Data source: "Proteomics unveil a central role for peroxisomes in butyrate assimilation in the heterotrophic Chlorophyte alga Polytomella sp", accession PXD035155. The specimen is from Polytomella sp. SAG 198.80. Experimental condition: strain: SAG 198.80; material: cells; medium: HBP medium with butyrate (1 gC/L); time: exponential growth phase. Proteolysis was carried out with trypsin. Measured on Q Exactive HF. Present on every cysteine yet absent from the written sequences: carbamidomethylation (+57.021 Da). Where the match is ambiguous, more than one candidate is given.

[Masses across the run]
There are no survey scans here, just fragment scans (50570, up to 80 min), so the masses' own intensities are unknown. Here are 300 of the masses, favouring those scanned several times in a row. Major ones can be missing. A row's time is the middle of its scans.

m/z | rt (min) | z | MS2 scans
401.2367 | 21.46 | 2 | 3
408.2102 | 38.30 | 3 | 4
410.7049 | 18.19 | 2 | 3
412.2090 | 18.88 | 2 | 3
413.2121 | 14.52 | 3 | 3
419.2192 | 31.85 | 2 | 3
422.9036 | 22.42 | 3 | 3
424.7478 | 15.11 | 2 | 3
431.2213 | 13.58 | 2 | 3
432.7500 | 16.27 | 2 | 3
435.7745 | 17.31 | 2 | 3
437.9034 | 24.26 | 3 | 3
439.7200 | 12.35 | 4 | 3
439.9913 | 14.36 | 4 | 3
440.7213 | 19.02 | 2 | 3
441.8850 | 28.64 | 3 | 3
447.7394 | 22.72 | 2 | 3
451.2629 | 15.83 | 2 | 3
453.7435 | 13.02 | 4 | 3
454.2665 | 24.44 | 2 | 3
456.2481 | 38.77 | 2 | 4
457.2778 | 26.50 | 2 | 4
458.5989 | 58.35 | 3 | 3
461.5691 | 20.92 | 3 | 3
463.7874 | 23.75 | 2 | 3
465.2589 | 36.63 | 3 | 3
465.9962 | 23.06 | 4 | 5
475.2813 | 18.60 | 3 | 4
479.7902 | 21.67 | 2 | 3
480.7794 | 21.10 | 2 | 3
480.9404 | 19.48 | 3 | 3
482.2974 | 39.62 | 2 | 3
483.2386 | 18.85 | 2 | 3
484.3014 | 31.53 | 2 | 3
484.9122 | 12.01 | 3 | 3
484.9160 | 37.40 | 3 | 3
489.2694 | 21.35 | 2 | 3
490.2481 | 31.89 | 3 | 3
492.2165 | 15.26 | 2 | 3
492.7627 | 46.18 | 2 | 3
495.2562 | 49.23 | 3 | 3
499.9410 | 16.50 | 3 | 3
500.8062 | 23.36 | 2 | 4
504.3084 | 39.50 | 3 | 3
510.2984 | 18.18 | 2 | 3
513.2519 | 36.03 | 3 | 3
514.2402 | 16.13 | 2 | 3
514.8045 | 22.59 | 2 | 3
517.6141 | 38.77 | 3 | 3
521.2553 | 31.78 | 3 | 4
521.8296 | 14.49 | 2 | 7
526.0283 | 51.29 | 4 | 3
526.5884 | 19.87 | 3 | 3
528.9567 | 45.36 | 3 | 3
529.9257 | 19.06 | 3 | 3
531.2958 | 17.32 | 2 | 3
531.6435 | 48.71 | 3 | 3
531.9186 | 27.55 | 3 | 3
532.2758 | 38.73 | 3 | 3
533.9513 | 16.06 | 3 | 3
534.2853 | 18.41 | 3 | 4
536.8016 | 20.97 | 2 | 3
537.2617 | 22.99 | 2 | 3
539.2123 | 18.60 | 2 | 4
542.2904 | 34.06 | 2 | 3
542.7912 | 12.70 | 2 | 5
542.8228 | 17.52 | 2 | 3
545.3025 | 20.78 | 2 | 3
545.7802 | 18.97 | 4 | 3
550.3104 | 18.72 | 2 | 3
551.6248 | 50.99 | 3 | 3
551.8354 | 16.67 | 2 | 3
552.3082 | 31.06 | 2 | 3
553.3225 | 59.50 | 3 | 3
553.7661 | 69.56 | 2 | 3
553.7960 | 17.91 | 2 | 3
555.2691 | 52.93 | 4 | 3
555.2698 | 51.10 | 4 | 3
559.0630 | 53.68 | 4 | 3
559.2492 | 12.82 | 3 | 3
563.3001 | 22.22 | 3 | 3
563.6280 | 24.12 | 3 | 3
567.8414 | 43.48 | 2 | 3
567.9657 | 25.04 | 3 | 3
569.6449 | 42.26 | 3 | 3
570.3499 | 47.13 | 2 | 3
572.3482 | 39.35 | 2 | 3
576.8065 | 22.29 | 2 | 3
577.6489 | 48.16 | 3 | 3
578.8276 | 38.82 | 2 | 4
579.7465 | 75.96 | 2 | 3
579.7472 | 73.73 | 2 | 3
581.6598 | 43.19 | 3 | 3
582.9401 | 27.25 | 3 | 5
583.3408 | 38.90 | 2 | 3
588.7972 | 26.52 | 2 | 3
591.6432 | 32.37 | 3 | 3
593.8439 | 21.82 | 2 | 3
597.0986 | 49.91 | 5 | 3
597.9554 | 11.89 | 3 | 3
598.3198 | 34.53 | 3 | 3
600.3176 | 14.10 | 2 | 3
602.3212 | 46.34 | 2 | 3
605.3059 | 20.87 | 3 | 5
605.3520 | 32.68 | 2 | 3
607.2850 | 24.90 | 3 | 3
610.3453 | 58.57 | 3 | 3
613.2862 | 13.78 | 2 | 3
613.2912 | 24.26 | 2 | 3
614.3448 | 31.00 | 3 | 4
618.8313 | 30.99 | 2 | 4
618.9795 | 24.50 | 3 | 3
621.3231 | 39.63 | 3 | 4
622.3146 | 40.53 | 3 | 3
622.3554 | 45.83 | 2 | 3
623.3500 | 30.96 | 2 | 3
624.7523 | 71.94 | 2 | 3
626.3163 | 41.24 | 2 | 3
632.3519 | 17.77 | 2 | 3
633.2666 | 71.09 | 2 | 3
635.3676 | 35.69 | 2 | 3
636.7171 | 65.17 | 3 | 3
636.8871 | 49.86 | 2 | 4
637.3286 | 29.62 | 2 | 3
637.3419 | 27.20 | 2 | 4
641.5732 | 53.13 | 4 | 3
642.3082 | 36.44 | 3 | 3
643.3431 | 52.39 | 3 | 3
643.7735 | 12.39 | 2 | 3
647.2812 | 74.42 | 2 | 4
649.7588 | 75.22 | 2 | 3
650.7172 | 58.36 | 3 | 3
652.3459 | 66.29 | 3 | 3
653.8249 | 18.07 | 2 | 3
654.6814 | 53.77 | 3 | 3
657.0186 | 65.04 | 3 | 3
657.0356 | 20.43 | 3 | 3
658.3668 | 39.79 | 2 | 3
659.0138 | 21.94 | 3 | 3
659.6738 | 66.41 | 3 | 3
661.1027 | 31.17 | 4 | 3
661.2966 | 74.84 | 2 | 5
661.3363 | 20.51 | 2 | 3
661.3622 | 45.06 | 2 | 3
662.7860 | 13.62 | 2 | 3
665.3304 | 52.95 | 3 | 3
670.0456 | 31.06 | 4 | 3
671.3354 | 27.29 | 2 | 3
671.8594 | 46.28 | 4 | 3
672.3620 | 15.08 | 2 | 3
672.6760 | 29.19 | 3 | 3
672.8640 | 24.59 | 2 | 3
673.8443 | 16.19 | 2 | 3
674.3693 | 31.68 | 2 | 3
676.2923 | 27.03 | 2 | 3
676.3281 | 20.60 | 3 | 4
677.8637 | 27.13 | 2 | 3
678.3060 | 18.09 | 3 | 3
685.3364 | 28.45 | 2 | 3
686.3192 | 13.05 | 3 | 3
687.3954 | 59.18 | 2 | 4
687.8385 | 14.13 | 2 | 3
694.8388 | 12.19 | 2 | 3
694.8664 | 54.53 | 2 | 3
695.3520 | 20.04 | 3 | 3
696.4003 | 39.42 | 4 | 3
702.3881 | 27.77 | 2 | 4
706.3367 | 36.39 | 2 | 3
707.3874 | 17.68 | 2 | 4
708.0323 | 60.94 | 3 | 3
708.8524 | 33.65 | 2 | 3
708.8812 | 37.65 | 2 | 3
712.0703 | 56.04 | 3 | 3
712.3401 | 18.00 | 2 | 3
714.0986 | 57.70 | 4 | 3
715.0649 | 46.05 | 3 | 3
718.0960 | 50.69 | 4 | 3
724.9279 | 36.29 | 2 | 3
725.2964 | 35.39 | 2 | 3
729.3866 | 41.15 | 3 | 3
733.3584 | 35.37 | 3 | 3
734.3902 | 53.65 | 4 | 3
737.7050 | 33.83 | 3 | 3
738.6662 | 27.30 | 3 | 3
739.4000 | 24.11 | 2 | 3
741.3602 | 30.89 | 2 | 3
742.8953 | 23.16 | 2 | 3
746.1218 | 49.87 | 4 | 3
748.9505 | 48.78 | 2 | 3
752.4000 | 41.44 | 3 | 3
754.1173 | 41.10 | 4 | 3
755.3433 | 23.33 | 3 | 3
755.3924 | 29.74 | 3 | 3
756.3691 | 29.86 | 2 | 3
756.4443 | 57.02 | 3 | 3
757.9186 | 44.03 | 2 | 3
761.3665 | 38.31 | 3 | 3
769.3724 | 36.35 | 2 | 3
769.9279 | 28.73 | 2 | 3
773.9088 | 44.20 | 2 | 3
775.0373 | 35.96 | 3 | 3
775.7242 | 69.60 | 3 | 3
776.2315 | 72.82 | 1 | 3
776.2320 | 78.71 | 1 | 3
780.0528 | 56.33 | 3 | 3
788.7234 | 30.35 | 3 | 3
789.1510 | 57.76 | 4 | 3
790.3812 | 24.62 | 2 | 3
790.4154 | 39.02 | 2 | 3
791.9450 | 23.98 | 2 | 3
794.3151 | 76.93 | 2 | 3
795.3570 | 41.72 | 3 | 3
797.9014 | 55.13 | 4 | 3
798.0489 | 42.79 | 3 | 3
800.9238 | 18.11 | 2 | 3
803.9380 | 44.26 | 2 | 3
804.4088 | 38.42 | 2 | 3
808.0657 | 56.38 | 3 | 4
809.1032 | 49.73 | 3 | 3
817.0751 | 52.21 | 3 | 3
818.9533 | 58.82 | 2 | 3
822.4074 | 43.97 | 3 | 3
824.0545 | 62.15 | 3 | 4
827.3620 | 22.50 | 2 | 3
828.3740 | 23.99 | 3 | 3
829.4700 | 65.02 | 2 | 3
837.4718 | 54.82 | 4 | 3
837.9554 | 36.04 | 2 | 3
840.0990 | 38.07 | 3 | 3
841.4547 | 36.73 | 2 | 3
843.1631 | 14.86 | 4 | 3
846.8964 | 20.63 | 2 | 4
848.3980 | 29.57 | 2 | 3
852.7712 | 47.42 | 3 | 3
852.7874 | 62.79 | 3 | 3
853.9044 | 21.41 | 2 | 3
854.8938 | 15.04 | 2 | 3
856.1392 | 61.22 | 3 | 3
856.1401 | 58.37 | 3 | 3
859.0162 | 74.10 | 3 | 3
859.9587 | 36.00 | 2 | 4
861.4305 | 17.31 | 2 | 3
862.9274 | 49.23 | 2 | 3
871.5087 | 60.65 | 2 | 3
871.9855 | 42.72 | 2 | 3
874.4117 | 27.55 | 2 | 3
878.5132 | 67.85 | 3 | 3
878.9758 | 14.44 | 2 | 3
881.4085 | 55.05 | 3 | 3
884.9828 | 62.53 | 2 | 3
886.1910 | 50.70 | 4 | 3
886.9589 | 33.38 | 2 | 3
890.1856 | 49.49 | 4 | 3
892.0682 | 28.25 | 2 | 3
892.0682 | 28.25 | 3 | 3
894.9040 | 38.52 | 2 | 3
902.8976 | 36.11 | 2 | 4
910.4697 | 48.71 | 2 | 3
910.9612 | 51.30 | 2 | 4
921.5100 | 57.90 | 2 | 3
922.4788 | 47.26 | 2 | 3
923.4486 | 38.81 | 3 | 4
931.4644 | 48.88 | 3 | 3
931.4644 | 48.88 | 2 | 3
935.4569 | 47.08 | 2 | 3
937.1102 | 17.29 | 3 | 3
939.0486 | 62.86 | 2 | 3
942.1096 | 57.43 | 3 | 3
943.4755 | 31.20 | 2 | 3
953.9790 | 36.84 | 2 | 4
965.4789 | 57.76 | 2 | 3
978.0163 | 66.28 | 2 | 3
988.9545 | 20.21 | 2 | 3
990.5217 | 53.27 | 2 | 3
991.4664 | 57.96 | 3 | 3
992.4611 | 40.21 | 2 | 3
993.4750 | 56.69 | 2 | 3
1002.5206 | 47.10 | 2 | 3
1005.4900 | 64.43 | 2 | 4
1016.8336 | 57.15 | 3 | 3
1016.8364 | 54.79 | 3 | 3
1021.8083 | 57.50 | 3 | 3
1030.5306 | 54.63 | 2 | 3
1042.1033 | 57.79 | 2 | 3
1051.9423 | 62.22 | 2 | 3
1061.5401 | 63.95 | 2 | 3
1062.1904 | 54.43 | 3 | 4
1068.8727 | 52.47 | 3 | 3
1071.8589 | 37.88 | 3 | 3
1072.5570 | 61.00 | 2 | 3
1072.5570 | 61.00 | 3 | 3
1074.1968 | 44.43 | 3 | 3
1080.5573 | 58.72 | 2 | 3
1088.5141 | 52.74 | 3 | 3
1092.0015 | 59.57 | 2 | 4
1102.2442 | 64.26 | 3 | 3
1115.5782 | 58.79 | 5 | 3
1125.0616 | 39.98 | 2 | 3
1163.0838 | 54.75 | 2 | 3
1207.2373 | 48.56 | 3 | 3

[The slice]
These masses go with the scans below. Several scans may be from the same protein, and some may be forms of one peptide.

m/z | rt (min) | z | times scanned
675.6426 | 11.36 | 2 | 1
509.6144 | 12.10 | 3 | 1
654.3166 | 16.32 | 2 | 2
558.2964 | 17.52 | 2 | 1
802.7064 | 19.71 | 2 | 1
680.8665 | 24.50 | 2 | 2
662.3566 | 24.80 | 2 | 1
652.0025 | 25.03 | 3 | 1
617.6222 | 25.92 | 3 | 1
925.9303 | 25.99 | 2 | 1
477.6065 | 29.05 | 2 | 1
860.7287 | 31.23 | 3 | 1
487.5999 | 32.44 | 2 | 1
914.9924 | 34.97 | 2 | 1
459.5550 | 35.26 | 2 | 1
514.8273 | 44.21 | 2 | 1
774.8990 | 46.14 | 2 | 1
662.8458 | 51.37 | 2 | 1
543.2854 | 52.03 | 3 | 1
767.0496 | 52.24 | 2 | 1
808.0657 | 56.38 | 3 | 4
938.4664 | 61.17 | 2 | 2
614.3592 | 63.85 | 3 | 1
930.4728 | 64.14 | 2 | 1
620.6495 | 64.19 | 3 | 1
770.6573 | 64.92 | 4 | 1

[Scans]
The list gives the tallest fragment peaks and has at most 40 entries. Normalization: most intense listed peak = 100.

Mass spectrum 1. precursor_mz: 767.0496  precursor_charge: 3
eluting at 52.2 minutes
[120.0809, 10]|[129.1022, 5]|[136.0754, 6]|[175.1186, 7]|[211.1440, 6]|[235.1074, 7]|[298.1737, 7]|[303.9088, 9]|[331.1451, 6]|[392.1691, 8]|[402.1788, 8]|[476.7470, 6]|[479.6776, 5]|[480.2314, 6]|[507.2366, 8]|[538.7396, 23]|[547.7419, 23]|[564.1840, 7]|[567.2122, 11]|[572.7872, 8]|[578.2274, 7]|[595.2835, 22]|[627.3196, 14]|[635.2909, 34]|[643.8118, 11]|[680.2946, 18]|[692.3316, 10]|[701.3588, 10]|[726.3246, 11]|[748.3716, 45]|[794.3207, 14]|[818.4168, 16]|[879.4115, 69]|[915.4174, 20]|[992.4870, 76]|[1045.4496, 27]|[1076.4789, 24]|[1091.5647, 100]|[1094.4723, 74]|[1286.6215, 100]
Annotated peaks: 175.12 [y1], 507.24 [y4], 635.29 [y5], 748.37 [y6], 879.41 [y7], 992.49 [y8], 1091.56 [y9], 567.21 [b5], 680.29 [b6], 1094.47 [b10], 547.74 [b10(2+)], 1076.48 [b10-H2O], 538.74 [b10-H2O(2+)], 595.28 [b11-H2O(2+)], 701.36 [b13-H2O(2+)]
Plausible peptides:
- HEGDQLNAQTIVLMLQATCR as its M+1 isotope [0.99]

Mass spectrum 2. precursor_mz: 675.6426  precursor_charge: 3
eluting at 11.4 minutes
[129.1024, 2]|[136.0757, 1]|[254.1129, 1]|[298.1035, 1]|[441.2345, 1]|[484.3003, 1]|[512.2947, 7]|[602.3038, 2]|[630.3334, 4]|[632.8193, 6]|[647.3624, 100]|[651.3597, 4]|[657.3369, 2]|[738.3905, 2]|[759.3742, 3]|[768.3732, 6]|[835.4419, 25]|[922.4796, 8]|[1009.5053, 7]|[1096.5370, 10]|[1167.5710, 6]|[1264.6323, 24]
Annotated peaks: 651.36 [y5], 738.39 [y6], 835.44 [y7], 922.48 [y8], 1009.51 [y9], 1096.54 [y10], 1167.57 [y11], 1264.63 [y12], 632.82 [y12(2+)], 768.37 [y15(2+)], 759.37 [y15-H2O(2+)], 298.10 [b3-H2O]
Plausible peptides:
- EADSSPSSPASSSPSPEHLR [0.90]

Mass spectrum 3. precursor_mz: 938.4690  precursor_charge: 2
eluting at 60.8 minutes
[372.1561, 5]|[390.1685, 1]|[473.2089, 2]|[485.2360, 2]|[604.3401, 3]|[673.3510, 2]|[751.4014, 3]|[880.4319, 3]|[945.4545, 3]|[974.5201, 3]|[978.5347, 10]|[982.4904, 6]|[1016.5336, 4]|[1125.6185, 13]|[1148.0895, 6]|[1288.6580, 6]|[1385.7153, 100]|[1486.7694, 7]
Annotated peaks: 604.34 [y5], 751.40 [y6], 978.53 [y8], 1125.62 [y9], 1288.66 [y10], 1385.72 [y11], 1486.77 [y12], 390.17 [b3], 372.16 [b3-H2O], 473.21 [b4-H2O]
Plausible peptides:
- ELM[Oxidation]TPYFNLFQSLTR [0.99]

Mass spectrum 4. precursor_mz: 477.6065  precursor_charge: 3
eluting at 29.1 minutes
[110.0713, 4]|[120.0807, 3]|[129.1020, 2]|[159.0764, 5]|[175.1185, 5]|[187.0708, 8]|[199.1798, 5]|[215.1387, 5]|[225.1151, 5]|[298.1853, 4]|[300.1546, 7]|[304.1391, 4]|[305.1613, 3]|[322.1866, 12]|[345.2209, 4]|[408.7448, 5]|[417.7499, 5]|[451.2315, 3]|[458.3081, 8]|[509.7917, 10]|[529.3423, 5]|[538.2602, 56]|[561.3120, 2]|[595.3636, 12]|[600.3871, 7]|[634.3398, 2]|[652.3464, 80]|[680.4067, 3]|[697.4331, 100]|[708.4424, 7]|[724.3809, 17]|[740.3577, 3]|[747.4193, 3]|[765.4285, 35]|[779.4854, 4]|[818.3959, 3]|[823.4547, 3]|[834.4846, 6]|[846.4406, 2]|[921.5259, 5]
Annotated peaks: 175.12 [y1], 529.34 [y5], 600.39 [y6], 697.43 [y7], 834.48 [y8], 417.75 [y8(2+)], 921.53 [y9], 509.79 [y10(2+)], 300.15 [b3], 680.41 [y7-NH3], 215.14 [a2], 110.07 [imm. H]
Plausible peptides:
- ELGLPSHPAGLLAR [0.99]

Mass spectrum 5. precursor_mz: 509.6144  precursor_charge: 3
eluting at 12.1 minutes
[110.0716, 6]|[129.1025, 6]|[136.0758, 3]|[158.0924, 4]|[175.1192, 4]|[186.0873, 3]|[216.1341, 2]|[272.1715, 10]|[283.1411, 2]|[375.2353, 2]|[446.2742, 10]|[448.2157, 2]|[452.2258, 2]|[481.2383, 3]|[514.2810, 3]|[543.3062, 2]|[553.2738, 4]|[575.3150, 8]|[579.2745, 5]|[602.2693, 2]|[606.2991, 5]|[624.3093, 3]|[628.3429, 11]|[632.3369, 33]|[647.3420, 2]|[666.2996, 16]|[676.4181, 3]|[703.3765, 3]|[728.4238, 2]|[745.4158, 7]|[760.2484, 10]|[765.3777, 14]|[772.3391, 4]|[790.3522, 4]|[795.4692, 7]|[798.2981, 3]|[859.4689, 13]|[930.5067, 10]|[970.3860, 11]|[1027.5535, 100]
Annotated peaks: 175.12 [y1], 375.24 [y3], 446.27 [y4], 575.32 [y5], 632.34 [y6], 745.42 [y7], 859.47 [y8], 930.51 [y9], 1027.55 [y10], 514.28 [y10(2+)], 186.09 [b2], 158.09 [a2], 216.13 [SK internal], 283.14 [PAN internal]
Plausible peptides:
- NAVSKPANLGEAVTR [0.99]
Apparently also in the isolation window: HTNISAHVSPCFR (3+), giving 553.27 [b5], 579.27 [y4], 624.31 [b6], 666.30 [y5]

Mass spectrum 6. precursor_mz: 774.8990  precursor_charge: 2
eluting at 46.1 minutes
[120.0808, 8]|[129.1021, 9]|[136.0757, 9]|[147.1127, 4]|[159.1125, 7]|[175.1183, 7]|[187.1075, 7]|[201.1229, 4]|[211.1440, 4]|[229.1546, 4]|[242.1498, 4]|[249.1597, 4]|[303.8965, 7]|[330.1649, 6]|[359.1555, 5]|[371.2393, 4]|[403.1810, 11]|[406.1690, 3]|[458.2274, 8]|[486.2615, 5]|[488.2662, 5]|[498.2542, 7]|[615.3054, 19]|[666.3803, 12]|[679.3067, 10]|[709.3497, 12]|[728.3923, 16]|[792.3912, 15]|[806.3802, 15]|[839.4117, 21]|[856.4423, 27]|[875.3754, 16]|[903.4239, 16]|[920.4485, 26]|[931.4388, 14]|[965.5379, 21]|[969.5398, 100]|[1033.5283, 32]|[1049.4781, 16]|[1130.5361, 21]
Annotated peaks: 175.12 [y1], 679.31 [y5], 792.39 [y6], 920.45 [y7], 1033.53 [y8], 187.11 [b2], 403.18 [b4], 371.24 [y3-CH4SO], 615.31 [y5-CH4SO], 728.39 [y6-CH4SO], 903.42 [y7-NH3], 969.54 [y8-CH4SO], 498.25 [b5-H2O], 159.11 [a2], 330.16 [TDI internal]
Plausible peptides:
- SVTDILQIEDM[Oxidation]LR [0.99]

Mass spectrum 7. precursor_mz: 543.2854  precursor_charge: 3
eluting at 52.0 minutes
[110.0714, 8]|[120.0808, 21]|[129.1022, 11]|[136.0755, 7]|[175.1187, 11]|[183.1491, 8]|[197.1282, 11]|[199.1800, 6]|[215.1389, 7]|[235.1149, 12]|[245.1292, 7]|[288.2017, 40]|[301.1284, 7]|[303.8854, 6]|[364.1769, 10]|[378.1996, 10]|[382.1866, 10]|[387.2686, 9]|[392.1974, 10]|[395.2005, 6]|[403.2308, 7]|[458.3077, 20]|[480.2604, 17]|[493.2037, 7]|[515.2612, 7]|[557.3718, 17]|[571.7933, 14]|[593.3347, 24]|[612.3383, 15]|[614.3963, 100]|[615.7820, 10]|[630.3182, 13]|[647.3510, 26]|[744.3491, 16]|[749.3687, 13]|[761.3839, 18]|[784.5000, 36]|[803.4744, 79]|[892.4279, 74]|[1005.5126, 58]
Annotated peaks: 175.12 [y1], 288.20 [y2], 403.23 [y3], 647.35 [y5], 761.38 [y6], 892.43 [y7], 1005.51 [y8], 571.79 [y9(2+)], 630.32 [y5-NH3], 749.37 [y12-NH3(2+)], 382.19 [FPH internal], 110.07 [imm. H], 120.08 [imm. F]
Plausible peptides:
- LQFPHIMNPFDLR [0.99]
Apparently also in the isolation window: ILTYLPAAGLGVAIVR (3+), giving 387.27 [y3], 458.31 [y4], 557.37 [y5], 614.40 [y6], 784.50 [y8]

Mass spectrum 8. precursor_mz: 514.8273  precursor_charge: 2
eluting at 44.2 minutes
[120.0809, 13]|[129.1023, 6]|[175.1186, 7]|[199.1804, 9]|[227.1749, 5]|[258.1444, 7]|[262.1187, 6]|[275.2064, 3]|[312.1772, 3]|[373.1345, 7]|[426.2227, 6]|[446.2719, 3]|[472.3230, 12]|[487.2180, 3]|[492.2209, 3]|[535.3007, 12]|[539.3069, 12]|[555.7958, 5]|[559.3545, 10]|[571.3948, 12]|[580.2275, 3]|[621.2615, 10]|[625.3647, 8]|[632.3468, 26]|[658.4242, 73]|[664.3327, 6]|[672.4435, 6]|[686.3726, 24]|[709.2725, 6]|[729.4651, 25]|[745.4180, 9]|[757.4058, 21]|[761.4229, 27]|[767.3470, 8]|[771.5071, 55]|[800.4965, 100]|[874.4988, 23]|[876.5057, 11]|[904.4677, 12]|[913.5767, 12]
Annotated peaks: 175.12 [y1], 472.32 [y4], 571.39 [y5], 658.42 [y6], 771.51 [y7], 258.14 [b3]
Plausible peptides:
- SGLLSVALLR [0.99]
Apparently also in the isolation window: LLAGLLTGIR (2+), giving 227.17 [b2], 446.27 [y4], 559.35 [y5], 672.44 [y6], 729.47 [y7], 800.50 [y8], 913.58 [y9]

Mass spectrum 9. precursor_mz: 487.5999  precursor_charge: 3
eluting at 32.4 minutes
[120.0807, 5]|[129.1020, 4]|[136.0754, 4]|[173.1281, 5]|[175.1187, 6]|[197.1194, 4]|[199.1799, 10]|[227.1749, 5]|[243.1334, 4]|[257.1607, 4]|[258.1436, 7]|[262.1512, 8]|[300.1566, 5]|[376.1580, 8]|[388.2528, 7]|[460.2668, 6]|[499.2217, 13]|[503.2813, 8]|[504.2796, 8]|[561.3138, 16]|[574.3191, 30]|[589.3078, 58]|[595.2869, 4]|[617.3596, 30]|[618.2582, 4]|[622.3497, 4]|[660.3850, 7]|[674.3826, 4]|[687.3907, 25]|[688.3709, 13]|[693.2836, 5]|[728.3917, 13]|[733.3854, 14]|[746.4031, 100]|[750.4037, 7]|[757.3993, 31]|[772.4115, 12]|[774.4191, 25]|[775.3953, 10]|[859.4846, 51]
Annotated peaks: 388.25 [y3], 622.35 [y5], 750.40 [y6], 499.22 [b4], 129.10 [y1-H2O], 257.16 [y2-H2O], 258.14 [y2-NH3], 733.39 [y6-NH3], 595.29 [b5-NH3], 120.08 [imm. F]
Plausible peptides:
- NQQQIVQSFLQK [0.90]

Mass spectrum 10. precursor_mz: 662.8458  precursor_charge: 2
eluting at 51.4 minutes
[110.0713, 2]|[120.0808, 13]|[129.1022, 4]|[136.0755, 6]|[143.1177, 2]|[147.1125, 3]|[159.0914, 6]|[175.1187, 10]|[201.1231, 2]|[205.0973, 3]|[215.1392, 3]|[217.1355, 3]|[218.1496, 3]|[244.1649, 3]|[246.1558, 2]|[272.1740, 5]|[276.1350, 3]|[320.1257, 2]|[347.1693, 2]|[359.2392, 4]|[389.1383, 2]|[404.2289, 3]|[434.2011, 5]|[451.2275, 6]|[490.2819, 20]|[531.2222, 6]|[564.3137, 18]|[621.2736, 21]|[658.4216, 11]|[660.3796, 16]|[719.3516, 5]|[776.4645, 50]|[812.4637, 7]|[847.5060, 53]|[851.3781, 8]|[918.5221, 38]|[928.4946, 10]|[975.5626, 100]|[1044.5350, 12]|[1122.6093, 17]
Annotated peaks: 175.12 [y1], 451.23 [y3], 564.31 [y4], 776.46 [y6], 847.51 [y7], 975.56 [y9], 434.20 [y3-NH3], 531.22 [b6-H2O], 205.10 [FG internal], 276.14 [FGA internal], 320.13 [DFG internal], 347.17 [FGAA internal], 120.08 [imm. F]
Plausible peptides:
- SDFGAALVIFER [0.99]

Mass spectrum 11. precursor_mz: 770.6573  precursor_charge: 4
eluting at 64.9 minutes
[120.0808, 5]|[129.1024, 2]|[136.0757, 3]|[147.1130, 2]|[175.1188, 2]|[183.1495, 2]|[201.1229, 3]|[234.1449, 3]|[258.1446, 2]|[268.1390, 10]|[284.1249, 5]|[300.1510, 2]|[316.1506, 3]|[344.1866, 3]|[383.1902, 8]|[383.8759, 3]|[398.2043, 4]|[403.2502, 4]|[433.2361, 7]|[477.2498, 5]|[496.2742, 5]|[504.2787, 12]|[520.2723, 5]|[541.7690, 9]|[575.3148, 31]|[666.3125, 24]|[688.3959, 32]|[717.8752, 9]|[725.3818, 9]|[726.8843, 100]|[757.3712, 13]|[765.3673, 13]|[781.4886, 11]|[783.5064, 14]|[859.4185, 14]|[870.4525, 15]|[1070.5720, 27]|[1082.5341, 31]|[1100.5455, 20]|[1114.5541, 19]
Annotated peaks: 147.11 [y1], 234.14 [y2], 433.24 [y4], 504.28 [y5], 575.31 [y6], 688.40 [y7], 1070.57 [y11], 726.88 [y15(2+)], 316.15 [b3], 757.37 [b7], 870.45 [b8], 1100.55 [b10], 129.10 [y1-H2O], 344.19 [y3-H2O], 717.88 [y15-H2O(2+)], 1082.53 [b10-H2O], 284.12 [PAD internal], 383.19 [PPTS internal], 496.27 [PADVL internal]
Plausible peptides:
- VSELQEALTELIVSDPPTSPADVLAAAQSK [0.90]

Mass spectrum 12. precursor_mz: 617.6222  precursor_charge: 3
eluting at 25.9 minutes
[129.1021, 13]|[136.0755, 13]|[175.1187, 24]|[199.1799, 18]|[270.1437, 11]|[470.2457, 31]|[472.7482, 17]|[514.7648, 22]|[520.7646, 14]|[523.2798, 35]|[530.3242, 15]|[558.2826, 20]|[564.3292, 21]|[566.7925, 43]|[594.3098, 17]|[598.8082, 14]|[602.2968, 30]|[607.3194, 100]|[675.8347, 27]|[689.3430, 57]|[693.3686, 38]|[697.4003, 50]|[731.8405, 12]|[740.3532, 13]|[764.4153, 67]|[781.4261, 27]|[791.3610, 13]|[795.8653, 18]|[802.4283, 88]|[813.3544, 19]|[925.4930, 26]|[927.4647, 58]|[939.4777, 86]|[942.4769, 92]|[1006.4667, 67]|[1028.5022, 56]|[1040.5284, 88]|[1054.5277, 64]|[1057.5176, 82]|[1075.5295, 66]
Annotated peaks: 689.34 [y6], 802.43 [y7], 939.48 [y8], 470.25 [y8(2+)], 1040.53 [y9], 520.76 [y9(2+)], 602.30 [y10(2+)], 675.83 [y11(2+)], 740.35 [y12(2+)], 129.10 [y1-H2O], 731.84 [y12-NH3(2+)], 795.87 [y13-H2O(2+)], 136.08 [imm. Y]
Plausible peptides:
- NQEEFYTHLEENGLK [0.99]

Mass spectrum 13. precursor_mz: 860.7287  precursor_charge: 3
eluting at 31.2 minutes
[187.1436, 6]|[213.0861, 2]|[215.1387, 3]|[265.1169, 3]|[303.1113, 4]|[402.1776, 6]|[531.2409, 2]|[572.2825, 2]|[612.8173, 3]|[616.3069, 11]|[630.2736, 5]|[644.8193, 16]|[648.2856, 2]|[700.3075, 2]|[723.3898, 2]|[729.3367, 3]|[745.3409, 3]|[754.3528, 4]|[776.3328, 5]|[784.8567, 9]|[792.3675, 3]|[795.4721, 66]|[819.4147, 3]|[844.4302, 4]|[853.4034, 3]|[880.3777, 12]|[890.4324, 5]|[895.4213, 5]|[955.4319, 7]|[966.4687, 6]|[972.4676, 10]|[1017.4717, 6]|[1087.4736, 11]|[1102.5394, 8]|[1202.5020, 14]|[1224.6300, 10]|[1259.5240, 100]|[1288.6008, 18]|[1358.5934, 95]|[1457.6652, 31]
Annotated peaks: none
Plausible peptides: unidentified

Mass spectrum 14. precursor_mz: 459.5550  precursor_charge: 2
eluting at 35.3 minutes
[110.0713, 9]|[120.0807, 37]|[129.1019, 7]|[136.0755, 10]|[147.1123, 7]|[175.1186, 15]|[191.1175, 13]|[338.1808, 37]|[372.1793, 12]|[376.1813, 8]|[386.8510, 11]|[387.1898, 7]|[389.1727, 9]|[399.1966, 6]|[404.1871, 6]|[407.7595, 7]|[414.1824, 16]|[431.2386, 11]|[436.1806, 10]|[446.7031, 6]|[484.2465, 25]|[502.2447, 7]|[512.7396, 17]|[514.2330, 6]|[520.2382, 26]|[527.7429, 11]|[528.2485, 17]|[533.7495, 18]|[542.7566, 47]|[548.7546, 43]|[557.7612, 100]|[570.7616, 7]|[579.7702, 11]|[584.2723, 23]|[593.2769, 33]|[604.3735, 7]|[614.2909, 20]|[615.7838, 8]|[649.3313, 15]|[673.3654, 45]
Annotated peaks: none
Plausible peptides: not identified

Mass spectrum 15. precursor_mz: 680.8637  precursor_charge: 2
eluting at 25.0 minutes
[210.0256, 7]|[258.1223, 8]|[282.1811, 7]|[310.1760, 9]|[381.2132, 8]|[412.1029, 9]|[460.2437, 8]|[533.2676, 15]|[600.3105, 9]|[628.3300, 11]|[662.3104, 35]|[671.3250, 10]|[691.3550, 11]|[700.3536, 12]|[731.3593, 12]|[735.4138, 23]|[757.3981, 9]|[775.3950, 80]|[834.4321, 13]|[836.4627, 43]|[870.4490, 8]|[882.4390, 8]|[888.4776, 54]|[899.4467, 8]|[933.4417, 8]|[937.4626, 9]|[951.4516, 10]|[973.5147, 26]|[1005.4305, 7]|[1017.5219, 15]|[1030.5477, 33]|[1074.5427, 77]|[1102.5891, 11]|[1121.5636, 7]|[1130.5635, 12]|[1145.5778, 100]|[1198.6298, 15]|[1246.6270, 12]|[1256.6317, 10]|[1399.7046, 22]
Annotated peaks: 533.27 [y4], 662.31 [y5], 775.40 [y6], 888.48 [y7], 1017.52 [y8], 1074.54 [y9], 1145.58 [y10], 1246.63 [y11]
Plausible peptides:
- LTAGEILETQER as its M+1 isotope [0.99]

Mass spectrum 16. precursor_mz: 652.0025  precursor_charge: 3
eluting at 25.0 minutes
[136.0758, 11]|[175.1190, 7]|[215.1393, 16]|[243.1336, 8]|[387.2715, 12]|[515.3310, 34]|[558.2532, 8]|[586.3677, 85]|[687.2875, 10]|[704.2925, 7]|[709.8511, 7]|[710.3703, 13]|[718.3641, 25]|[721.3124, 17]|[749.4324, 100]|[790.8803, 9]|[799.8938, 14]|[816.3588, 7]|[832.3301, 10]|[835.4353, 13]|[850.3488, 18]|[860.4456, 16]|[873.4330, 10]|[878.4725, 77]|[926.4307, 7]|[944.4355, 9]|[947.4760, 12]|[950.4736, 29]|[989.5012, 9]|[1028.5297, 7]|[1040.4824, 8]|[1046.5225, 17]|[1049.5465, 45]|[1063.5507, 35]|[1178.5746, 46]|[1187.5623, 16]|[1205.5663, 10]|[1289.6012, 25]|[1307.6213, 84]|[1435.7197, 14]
Annotated peaks: 175.12 [y1], 387.27 [y3], 515.33 [y4], 586.37 [y5], 749.43 [y6], 878.47 [y7], 1063.55 [y9], 1178.57 [y10], 1307.62 [y11], 1435.72 [y12], 718.36 [y12(2+)], 799.89 [y13(2+)], 243.13 [b2], 1205.57 [b10], 989.50 [y8-NH3], 1046.52 [y9-NH3], 1289.60 [y11-H2O], 709.85 [y12-NH3(2+)], 873.43 [b7-H2O], 1187.56 [b10-H2O], 215.14 [a2], 136.08 [imm. Y]
Plausible peptides:
- ELIYKEDGQEYAQVIR [0.99]

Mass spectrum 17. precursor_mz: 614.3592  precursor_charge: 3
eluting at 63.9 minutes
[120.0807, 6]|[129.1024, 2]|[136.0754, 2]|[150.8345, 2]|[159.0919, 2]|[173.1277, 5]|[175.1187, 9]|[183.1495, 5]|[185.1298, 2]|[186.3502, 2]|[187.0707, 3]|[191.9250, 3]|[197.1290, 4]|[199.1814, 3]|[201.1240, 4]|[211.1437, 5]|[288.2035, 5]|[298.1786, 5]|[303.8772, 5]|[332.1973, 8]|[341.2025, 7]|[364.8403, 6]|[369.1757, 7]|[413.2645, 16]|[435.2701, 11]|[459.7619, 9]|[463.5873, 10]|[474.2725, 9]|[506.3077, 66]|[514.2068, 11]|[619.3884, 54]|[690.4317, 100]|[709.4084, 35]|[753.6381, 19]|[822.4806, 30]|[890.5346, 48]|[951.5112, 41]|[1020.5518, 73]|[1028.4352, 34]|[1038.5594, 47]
Annotated peaks: 175.12 [y1], 288.20 [y2], 435.27 [y3], 506.31 [y4], 619.39 [y5], 690.43 [y6], 890.53 [y8], 709.41 [b6], 822.48 [b7], 951.51 [b8], 1038.56 [b9], 1020.55 [b9-H2O], 173.13 [SL-CO internal], 183.15 [PL-CO internal], 185.13 [LA internal], 201.12 [SL internal], 211.14 [PL internal], 332.20 [LAF internal], 120.08 [imm. F]
Plausible peptides:
- VDQRPLIESLALAFIR [0.99]

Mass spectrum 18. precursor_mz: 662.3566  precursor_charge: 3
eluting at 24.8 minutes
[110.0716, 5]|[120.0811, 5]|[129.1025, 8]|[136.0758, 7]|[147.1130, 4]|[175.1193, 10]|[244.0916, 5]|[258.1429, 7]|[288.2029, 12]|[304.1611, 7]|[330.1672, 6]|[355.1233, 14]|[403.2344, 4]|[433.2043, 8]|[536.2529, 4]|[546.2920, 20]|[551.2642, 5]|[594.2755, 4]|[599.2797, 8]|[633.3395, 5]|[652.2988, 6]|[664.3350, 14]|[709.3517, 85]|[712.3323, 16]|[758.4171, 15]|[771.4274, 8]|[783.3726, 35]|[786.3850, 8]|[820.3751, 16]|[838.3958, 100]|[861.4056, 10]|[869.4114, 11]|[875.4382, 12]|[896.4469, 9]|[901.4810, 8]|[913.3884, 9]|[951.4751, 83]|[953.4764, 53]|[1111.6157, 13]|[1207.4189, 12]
Annotated peaks: none
Plausible peptides: no confident match
Several fragments fit a peptide of similar m/z: EDQLEYLEER (2+), giving 175.12 [y1], 304.16 [y2], 433.20 [y3], 546.29 [y4], 709.35 [y5], 838.40 [y6], 951.48 [y7]

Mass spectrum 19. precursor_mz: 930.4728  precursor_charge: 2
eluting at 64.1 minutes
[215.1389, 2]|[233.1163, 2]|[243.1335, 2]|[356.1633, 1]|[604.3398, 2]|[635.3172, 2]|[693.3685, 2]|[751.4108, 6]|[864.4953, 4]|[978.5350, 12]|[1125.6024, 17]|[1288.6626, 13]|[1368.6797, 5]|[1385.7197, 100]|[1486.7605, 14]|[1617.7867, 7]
Compared with scan 3, the neutral mass is about 15.99 Da lighter. Shared peaks include scan 3's y5, y6, y8, y9, y10, y11 and y12.
Annotated peaks: 604.34 [y5], 751.41 [y6], 864.50 [y7], 978.54 [y8], 1125.60 [y9], 1288.66 [y10], 1385.72 [y11], 693.37 [y11(2+)], 1486.76 [y12], 1617.79 [y13], 243.13 [b2], 1368.68 [y11-NH3], 356.16 [b3-H2O], 215.14 [a2], 635.32 [PYFNL internal]
Plausible peptides:
- ELMTPYFNLFQSLTR [0.99]

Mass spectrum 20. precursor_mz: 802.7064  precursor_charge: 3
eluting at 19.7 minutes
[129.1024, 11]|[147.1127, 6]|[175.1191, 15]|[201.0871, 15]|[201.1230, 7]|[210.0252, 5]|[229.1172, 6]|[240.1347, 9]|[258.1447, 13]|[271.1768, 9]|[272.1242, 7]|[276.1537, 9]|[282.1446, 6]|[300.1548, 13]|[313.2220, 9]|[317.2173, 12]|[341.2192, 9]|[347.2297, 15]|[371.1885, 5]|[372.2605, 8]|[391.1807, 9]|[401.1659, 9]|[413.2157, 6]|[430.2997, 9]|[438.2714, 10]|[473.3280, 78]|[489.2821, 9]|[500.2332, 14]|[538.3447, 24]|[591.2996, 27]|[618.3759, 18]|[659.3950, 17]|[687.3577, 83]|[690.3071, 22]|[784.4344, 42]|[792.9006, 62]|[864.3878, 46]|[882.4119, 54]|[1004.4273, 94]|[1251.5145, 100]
Annotated peaks: 147.11 [y1], 276.15 [y2], 391.18 [y3], 591.30 [y5], 864.39 [y8], 1251.51 [y11], 690.31 [y12(2+)], 882.41 [y16(2+)], 201.09 [b2], 300.15 [b3], 129.10 [y1-H2O], 258.14 [y2-H2O], 282.14 [b3-H2O], 272.12 [DGV internal], 371.19 [DGVV internal], 401.17 [VEDG internal]
Plausible peptides:
- EAVVEDGVVEKEEESGESLDEK [0.90]

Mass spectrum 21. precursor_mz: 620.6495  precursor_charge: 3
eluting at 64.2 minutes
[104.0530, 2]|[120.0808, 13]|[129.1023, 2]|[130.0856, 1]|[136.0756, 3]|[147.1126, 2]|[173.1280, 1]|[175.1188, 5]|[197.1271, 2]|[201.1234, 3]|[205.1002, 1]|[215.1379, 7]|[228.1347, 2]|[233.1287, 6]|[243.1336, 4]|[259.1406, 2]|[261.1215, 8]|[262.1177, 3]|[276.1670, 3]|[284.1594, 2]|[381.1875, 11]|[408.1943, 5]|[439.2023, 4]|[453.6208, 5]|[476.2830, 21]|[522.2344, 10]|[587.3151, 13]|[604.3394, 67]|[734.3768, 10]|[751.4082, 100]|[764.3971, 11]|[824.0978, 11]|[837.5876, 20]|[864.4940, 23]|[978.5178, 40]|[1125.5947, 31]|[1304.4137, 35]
Same neutral mass as scan 19, at another charge and at about the same time. Shared peaks include that scan's b2, y5, y6, y7 and y9.
Annotated peaks: 175.12 [y1], 276.17 [y2], 476.28 [y4], 604.34 [y5], 751.41 [y6], 864.49 [y7], 1125.59 [y9], 243.13 [b2], 259.14 [y2-NH3], 587.32 [y5-NH3], 734.38 [y6-NH3], 215.14 [a2], 173.13 [SL-CO internal], 201.12 [SL internal], 228.13 [NL internal], 233.13 [PY-CO internal], 261.12 [PY internal], 262.12 [FN internal], 408.19 [PYF internal], 522.23 [PYFN internal], 104.05 [imm. M], 120.08 [imm. F], 136.08 [imm. Y]
Plausible peptides:
- ELMTPYFNLFQSLTR [0.99]

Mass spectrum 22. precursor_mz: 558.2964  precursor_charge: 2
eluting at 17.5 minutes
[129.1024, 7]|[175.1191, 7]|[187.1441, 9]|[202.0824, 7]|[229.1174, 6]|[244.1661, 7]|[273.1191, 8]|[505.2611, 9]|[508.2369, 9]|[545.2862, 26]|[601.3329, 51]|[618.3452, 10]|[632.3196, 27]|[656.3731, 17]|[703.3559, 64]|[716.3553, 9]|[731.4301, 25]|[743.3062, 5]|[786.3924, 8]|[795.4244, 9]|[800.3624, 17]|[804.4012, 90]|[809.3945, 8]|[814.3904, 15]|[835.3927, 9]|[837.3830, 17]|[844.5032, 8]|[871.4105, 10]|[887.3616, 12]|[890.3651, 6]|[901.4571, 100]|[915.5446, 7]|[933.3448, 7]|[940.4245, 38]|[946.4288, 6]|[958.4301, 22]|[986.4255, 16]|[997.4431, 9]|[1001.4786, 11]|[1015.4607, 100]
Annotated peaks: 175.12 [y1], 545.29 [y4], 632.32 [y5], 703.36 [y6], 804.40 [y7], 901.46 [y8], 786.39 [y7-H2O], 187.14 [a2]
Plausible peptides:
- TLPTASPLCR [0.99]

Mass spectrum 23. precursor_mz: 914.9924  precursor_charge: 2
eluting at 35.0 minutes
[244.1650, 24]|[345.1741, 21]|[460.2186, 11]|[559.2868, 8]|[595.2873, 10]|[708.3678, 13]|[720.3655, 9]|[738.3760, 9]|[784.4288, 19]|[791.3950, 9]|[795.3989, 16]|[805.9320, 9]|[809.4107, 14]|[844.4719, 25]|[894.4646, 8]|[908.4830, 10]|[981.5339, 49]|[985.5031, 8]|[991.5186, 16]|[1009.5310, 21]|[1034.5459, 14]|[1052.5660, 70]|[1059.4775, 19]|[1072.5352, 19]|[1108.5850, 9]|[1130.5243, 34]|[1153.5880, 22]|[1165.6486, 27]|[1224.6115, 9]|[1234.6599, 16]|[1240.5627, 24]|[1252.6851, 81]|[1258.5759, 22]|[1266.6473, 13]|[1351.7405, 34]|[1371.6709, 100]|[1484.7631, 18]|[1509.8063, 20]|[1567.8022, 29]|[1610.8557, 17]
Annotated peaks: 244.17 [y2], 844.47 [y8], 981.53 [y9], 1052.57 [y10], 1165.65 [y11], 1252.69 [y12], 1351.74 [y13], 1509.81 [y15], 1610.86 [y16], 805.93 [y16(2+)], 985.50 [b10], 1072.54 [b11], 1371.67 [b14], 1484.76 [b15], 1034.55 [y10-H2O], 1234.66 [y12-H2O], 460.22 [b5-H2O], 559.29 [b6-H2O], 1153.59 [b12-H2O], 1224.61 [b13-H2O], 1567.80 [b16-H2O], 345.17 [GTVS internal]
Plausible peptides:
- FATGTVSIAHSVAELTPK [0.99]

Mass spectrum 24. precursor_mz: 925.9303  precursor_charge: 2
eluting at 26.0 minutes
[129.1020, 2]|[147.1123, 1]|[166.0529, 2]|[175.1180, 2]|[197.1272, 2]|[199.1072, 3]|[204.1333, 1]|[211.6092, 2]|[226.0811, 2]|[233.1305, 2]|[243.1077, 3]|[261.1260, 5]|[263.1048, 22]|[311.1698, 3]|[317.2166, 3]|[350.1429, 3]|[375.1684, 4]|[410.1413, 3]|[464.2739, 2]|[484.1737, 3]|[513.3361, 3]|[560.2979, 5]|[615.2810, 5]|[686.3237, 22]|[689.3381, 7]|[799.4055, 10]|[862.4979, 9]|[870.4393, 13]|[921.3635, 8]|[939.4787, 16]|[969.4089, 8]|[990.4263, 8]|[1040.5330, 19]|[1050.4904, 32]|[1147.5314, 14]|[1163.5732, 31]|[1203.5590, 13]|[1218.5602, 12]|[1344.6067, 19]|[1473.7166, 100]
The same neutral mass as scan 12, at another charge and at about the same time. Shared peaks include that scan's y6, y8 and y9.
Annotated peaks: 147.11 [y1], 317.22 [y3], 560.30 [y5], 689.34 [y6], 939.48 [y8], 1040.53 [y9], 243.11 [b2], 129.10 [y1-H2O], 226.08 [b2-NH3]
Plausible peptides:
- NQEEFYTHLEENGLK [0.90]

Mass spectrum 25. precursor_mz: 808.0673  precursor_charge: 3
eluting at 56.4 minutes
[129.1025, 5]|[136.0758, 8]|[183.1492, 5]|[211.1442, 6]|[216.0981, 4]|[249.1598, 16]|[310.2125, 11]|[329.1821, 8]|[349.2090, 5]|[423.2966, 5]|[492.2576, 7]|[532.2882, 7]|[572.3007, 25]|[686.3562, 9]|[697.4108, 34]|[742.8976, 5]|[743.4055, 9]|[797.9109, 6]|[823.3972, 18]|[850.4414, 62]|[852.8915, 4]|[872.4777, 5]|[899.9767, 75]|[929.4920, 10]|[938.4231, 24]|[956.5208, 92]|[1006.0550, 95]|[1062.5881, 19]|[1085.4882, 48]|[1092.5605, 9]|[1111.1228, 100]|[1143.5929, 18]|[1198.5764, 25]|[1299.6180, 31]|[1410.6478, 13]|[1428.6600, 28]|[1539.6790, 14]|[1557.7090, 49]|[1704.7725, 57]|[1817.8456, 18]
Annotated peaks: none
Plausible peptides: unidentified

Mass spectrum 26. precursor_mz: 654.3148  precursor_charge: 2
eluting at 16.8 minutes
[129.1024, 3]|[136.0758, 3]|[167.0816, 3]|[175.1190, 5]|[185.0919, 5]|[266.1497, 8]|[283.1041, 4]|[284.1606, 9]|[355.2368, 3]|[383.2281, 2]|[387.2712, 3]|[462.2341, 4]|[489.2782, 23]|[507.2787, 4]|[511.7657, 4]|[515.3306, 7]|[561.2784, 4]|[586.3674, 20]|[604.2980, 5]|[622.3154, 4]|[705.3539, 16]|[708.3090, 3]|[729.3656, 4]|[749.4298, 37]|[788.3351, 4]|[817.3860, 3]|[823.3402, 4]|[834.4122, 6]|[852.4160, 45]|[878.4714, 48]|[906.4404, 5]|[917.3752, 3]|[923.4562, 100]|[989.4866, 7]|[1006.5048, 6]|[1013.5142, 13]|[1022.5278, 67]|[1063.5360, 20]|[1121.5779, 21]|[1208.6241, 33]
Against scan 16, the neutral mass is about 646.37 Da lighter. The peaks in common include scan 16's y1, y3, y4, y5, y6 and y7.
Annotated peaks: 175.12 [y1], 387.27 [y3], 515.33 [y4], 586.37 [y5], 749.43 [y6], 878.47 [y7], 462.23 [YAQV internal], 136.08 [imm. Y]
Plausible peptides:
- EDGQEYAQVIR [0.99]

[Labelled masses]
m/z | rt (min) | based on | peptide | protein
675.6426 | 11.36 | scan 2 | EADSSPSSPASSSPSPEHLR | Suppressor of forked domain-containing protein (A0A7S0VQJ0)
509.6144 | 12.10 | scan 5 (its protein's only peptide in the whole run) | NAVSKPANLGEAVTR | PRA1 family protein (A0A7S0VCP1) (rests on one peptide)
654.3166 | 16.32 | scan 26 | EDGQEYAQVIR | Eukaryotic translation initiation factor 4C (A0A7S0YR93)
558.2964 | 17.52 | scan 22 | TLPTASPLCR | Uncharacterized protein (A0A7S0UNZ0)
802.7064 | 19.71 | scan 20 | EAVVEDGVVEKEEESGESLDEK | Suppressor of forked domain-containing protein (A0A7S0VQJ0)
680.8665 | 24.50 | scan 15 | LTAGEILETQER as its M+1 isotope | Peroxisomal membrane protein PEX16 (A0A7S0UNT7)
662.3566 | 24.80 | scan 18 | unassigned | -
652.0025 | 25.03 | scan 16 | ELIYKEDGQEYAQVIR | Eukaryotic translation initiation factor 4C (A0A7S0YR93)
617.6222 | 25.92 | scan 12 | NQEEFYTHLEENGLK | W2 domain-containing protein (A0A7S0V4U6)
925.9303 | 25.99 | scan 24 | NQEEFYTHLEENGLK | W2 domain-containing protein (A0A7S0V4U6)
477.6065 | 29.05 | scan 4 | ELGLPSHPAGLLAR | Uncharacterized protein (A0A7S0UNZ0)
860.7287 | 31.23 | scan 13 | unassigned | -
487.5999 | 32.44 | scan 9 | NQQQIVQSFLQK | W2 domain-containing protein (A0A7S0V4U6)
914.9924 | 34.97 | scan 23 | FATGTVSIAHSVAELTPK | Phosphoglycerate kinase (A6XGS1)
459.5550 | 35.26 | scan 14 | unassigned | -
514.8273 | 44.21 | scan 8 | SGLLSVALLR | Peroxisomal membrane protein PEX16 (A0A7S0UNT7)
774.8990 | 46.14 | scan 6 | SVTDILQIEDM[Oxidation]LR | Uncharacterized protein (A0A7S0UNZ0)
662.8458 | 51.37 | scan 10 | SDFGAALVIFER | Suppressor of forked domain-containing protein (A0A7S0VQJ0)
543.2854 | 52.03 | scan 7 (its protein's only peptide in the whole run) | LQFPHIMNPFDLR | Uncharacterized protein (A0A7S0UKR1) (rests on one peptide)
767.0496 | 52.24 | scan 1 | HEGDQLNAQTIVLMLQATCR as its M+1 isotope | Uncharacterized protein (A0A7S0UNZ0)
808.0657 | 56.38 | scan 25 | unassigned | -
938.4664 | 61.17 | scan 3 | ELM[Oxidation]TPYFNLFQSLTR | W2 domain-containing protein (A0A7S0V4U6)
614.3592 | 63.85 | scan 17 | VDQRPLIESLALAFIR | Uncharacterized protein (A0A7S0UNZ0)
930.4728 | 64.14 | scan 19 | ELMTPYFNLFQSLTR | W2 domain-containing protein (A0A7S0V4U6)
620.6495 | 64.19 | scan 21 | ELMTPYFNLFQSLTR | W2 domain-containing protein (A0A7S0V4U6)
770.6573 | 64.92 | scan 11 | VSELQEALTELIVSDPPTSPADVLAAAQSK | W2 domain-containing protein (A0A7S0V4U6)

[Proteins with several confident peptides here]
- Scans 1, 4, 6, 17 and 22: 5 peptides of Uncharacterized protein (PPAR00522_LOCUS418, A0A7S0UNZ0, Polytomella parva). These scans cover residues 92-124, 132-145, 191-206 and 310-319 of its 578 residues.
- Scans 2, 10 and 20: 3 peptides of Suppressor of forked domain-containing protein (PPAR00522_LOCUS22301, A0A7S0VQJ0, Polytomella parva). These scans cover residues 276-297, 303-322 and 379-390 of its 632 residues.
- Scans 3, 9, 11, 12, 19, 21 and 24: 4 peptides of W2 domain-containing protein (PPAR00522_LOCUS14831, A0A7S0V4U6, Polytomella parva). These scans cover residues 140-154, 262-276, 291-320 and 349-360 of its 455 residues.
- Scans 8 and 15: 2 peptides of Peroxisomal membrane protein PEX16 (PPAR00522_LOCUS1542, A0A7S0UNT7, Polytomella parva). These scans cover residues 22-31 and 41-52 of its 113 residues.
- Scans 16 and 26: 2 peptides of Eukaryotic translation initiation factor 4C (PPAR00522_LOCUS16786, A0A7S0YR93, Polytomella parva). These scans cover residues 25-40 of its 141 residues.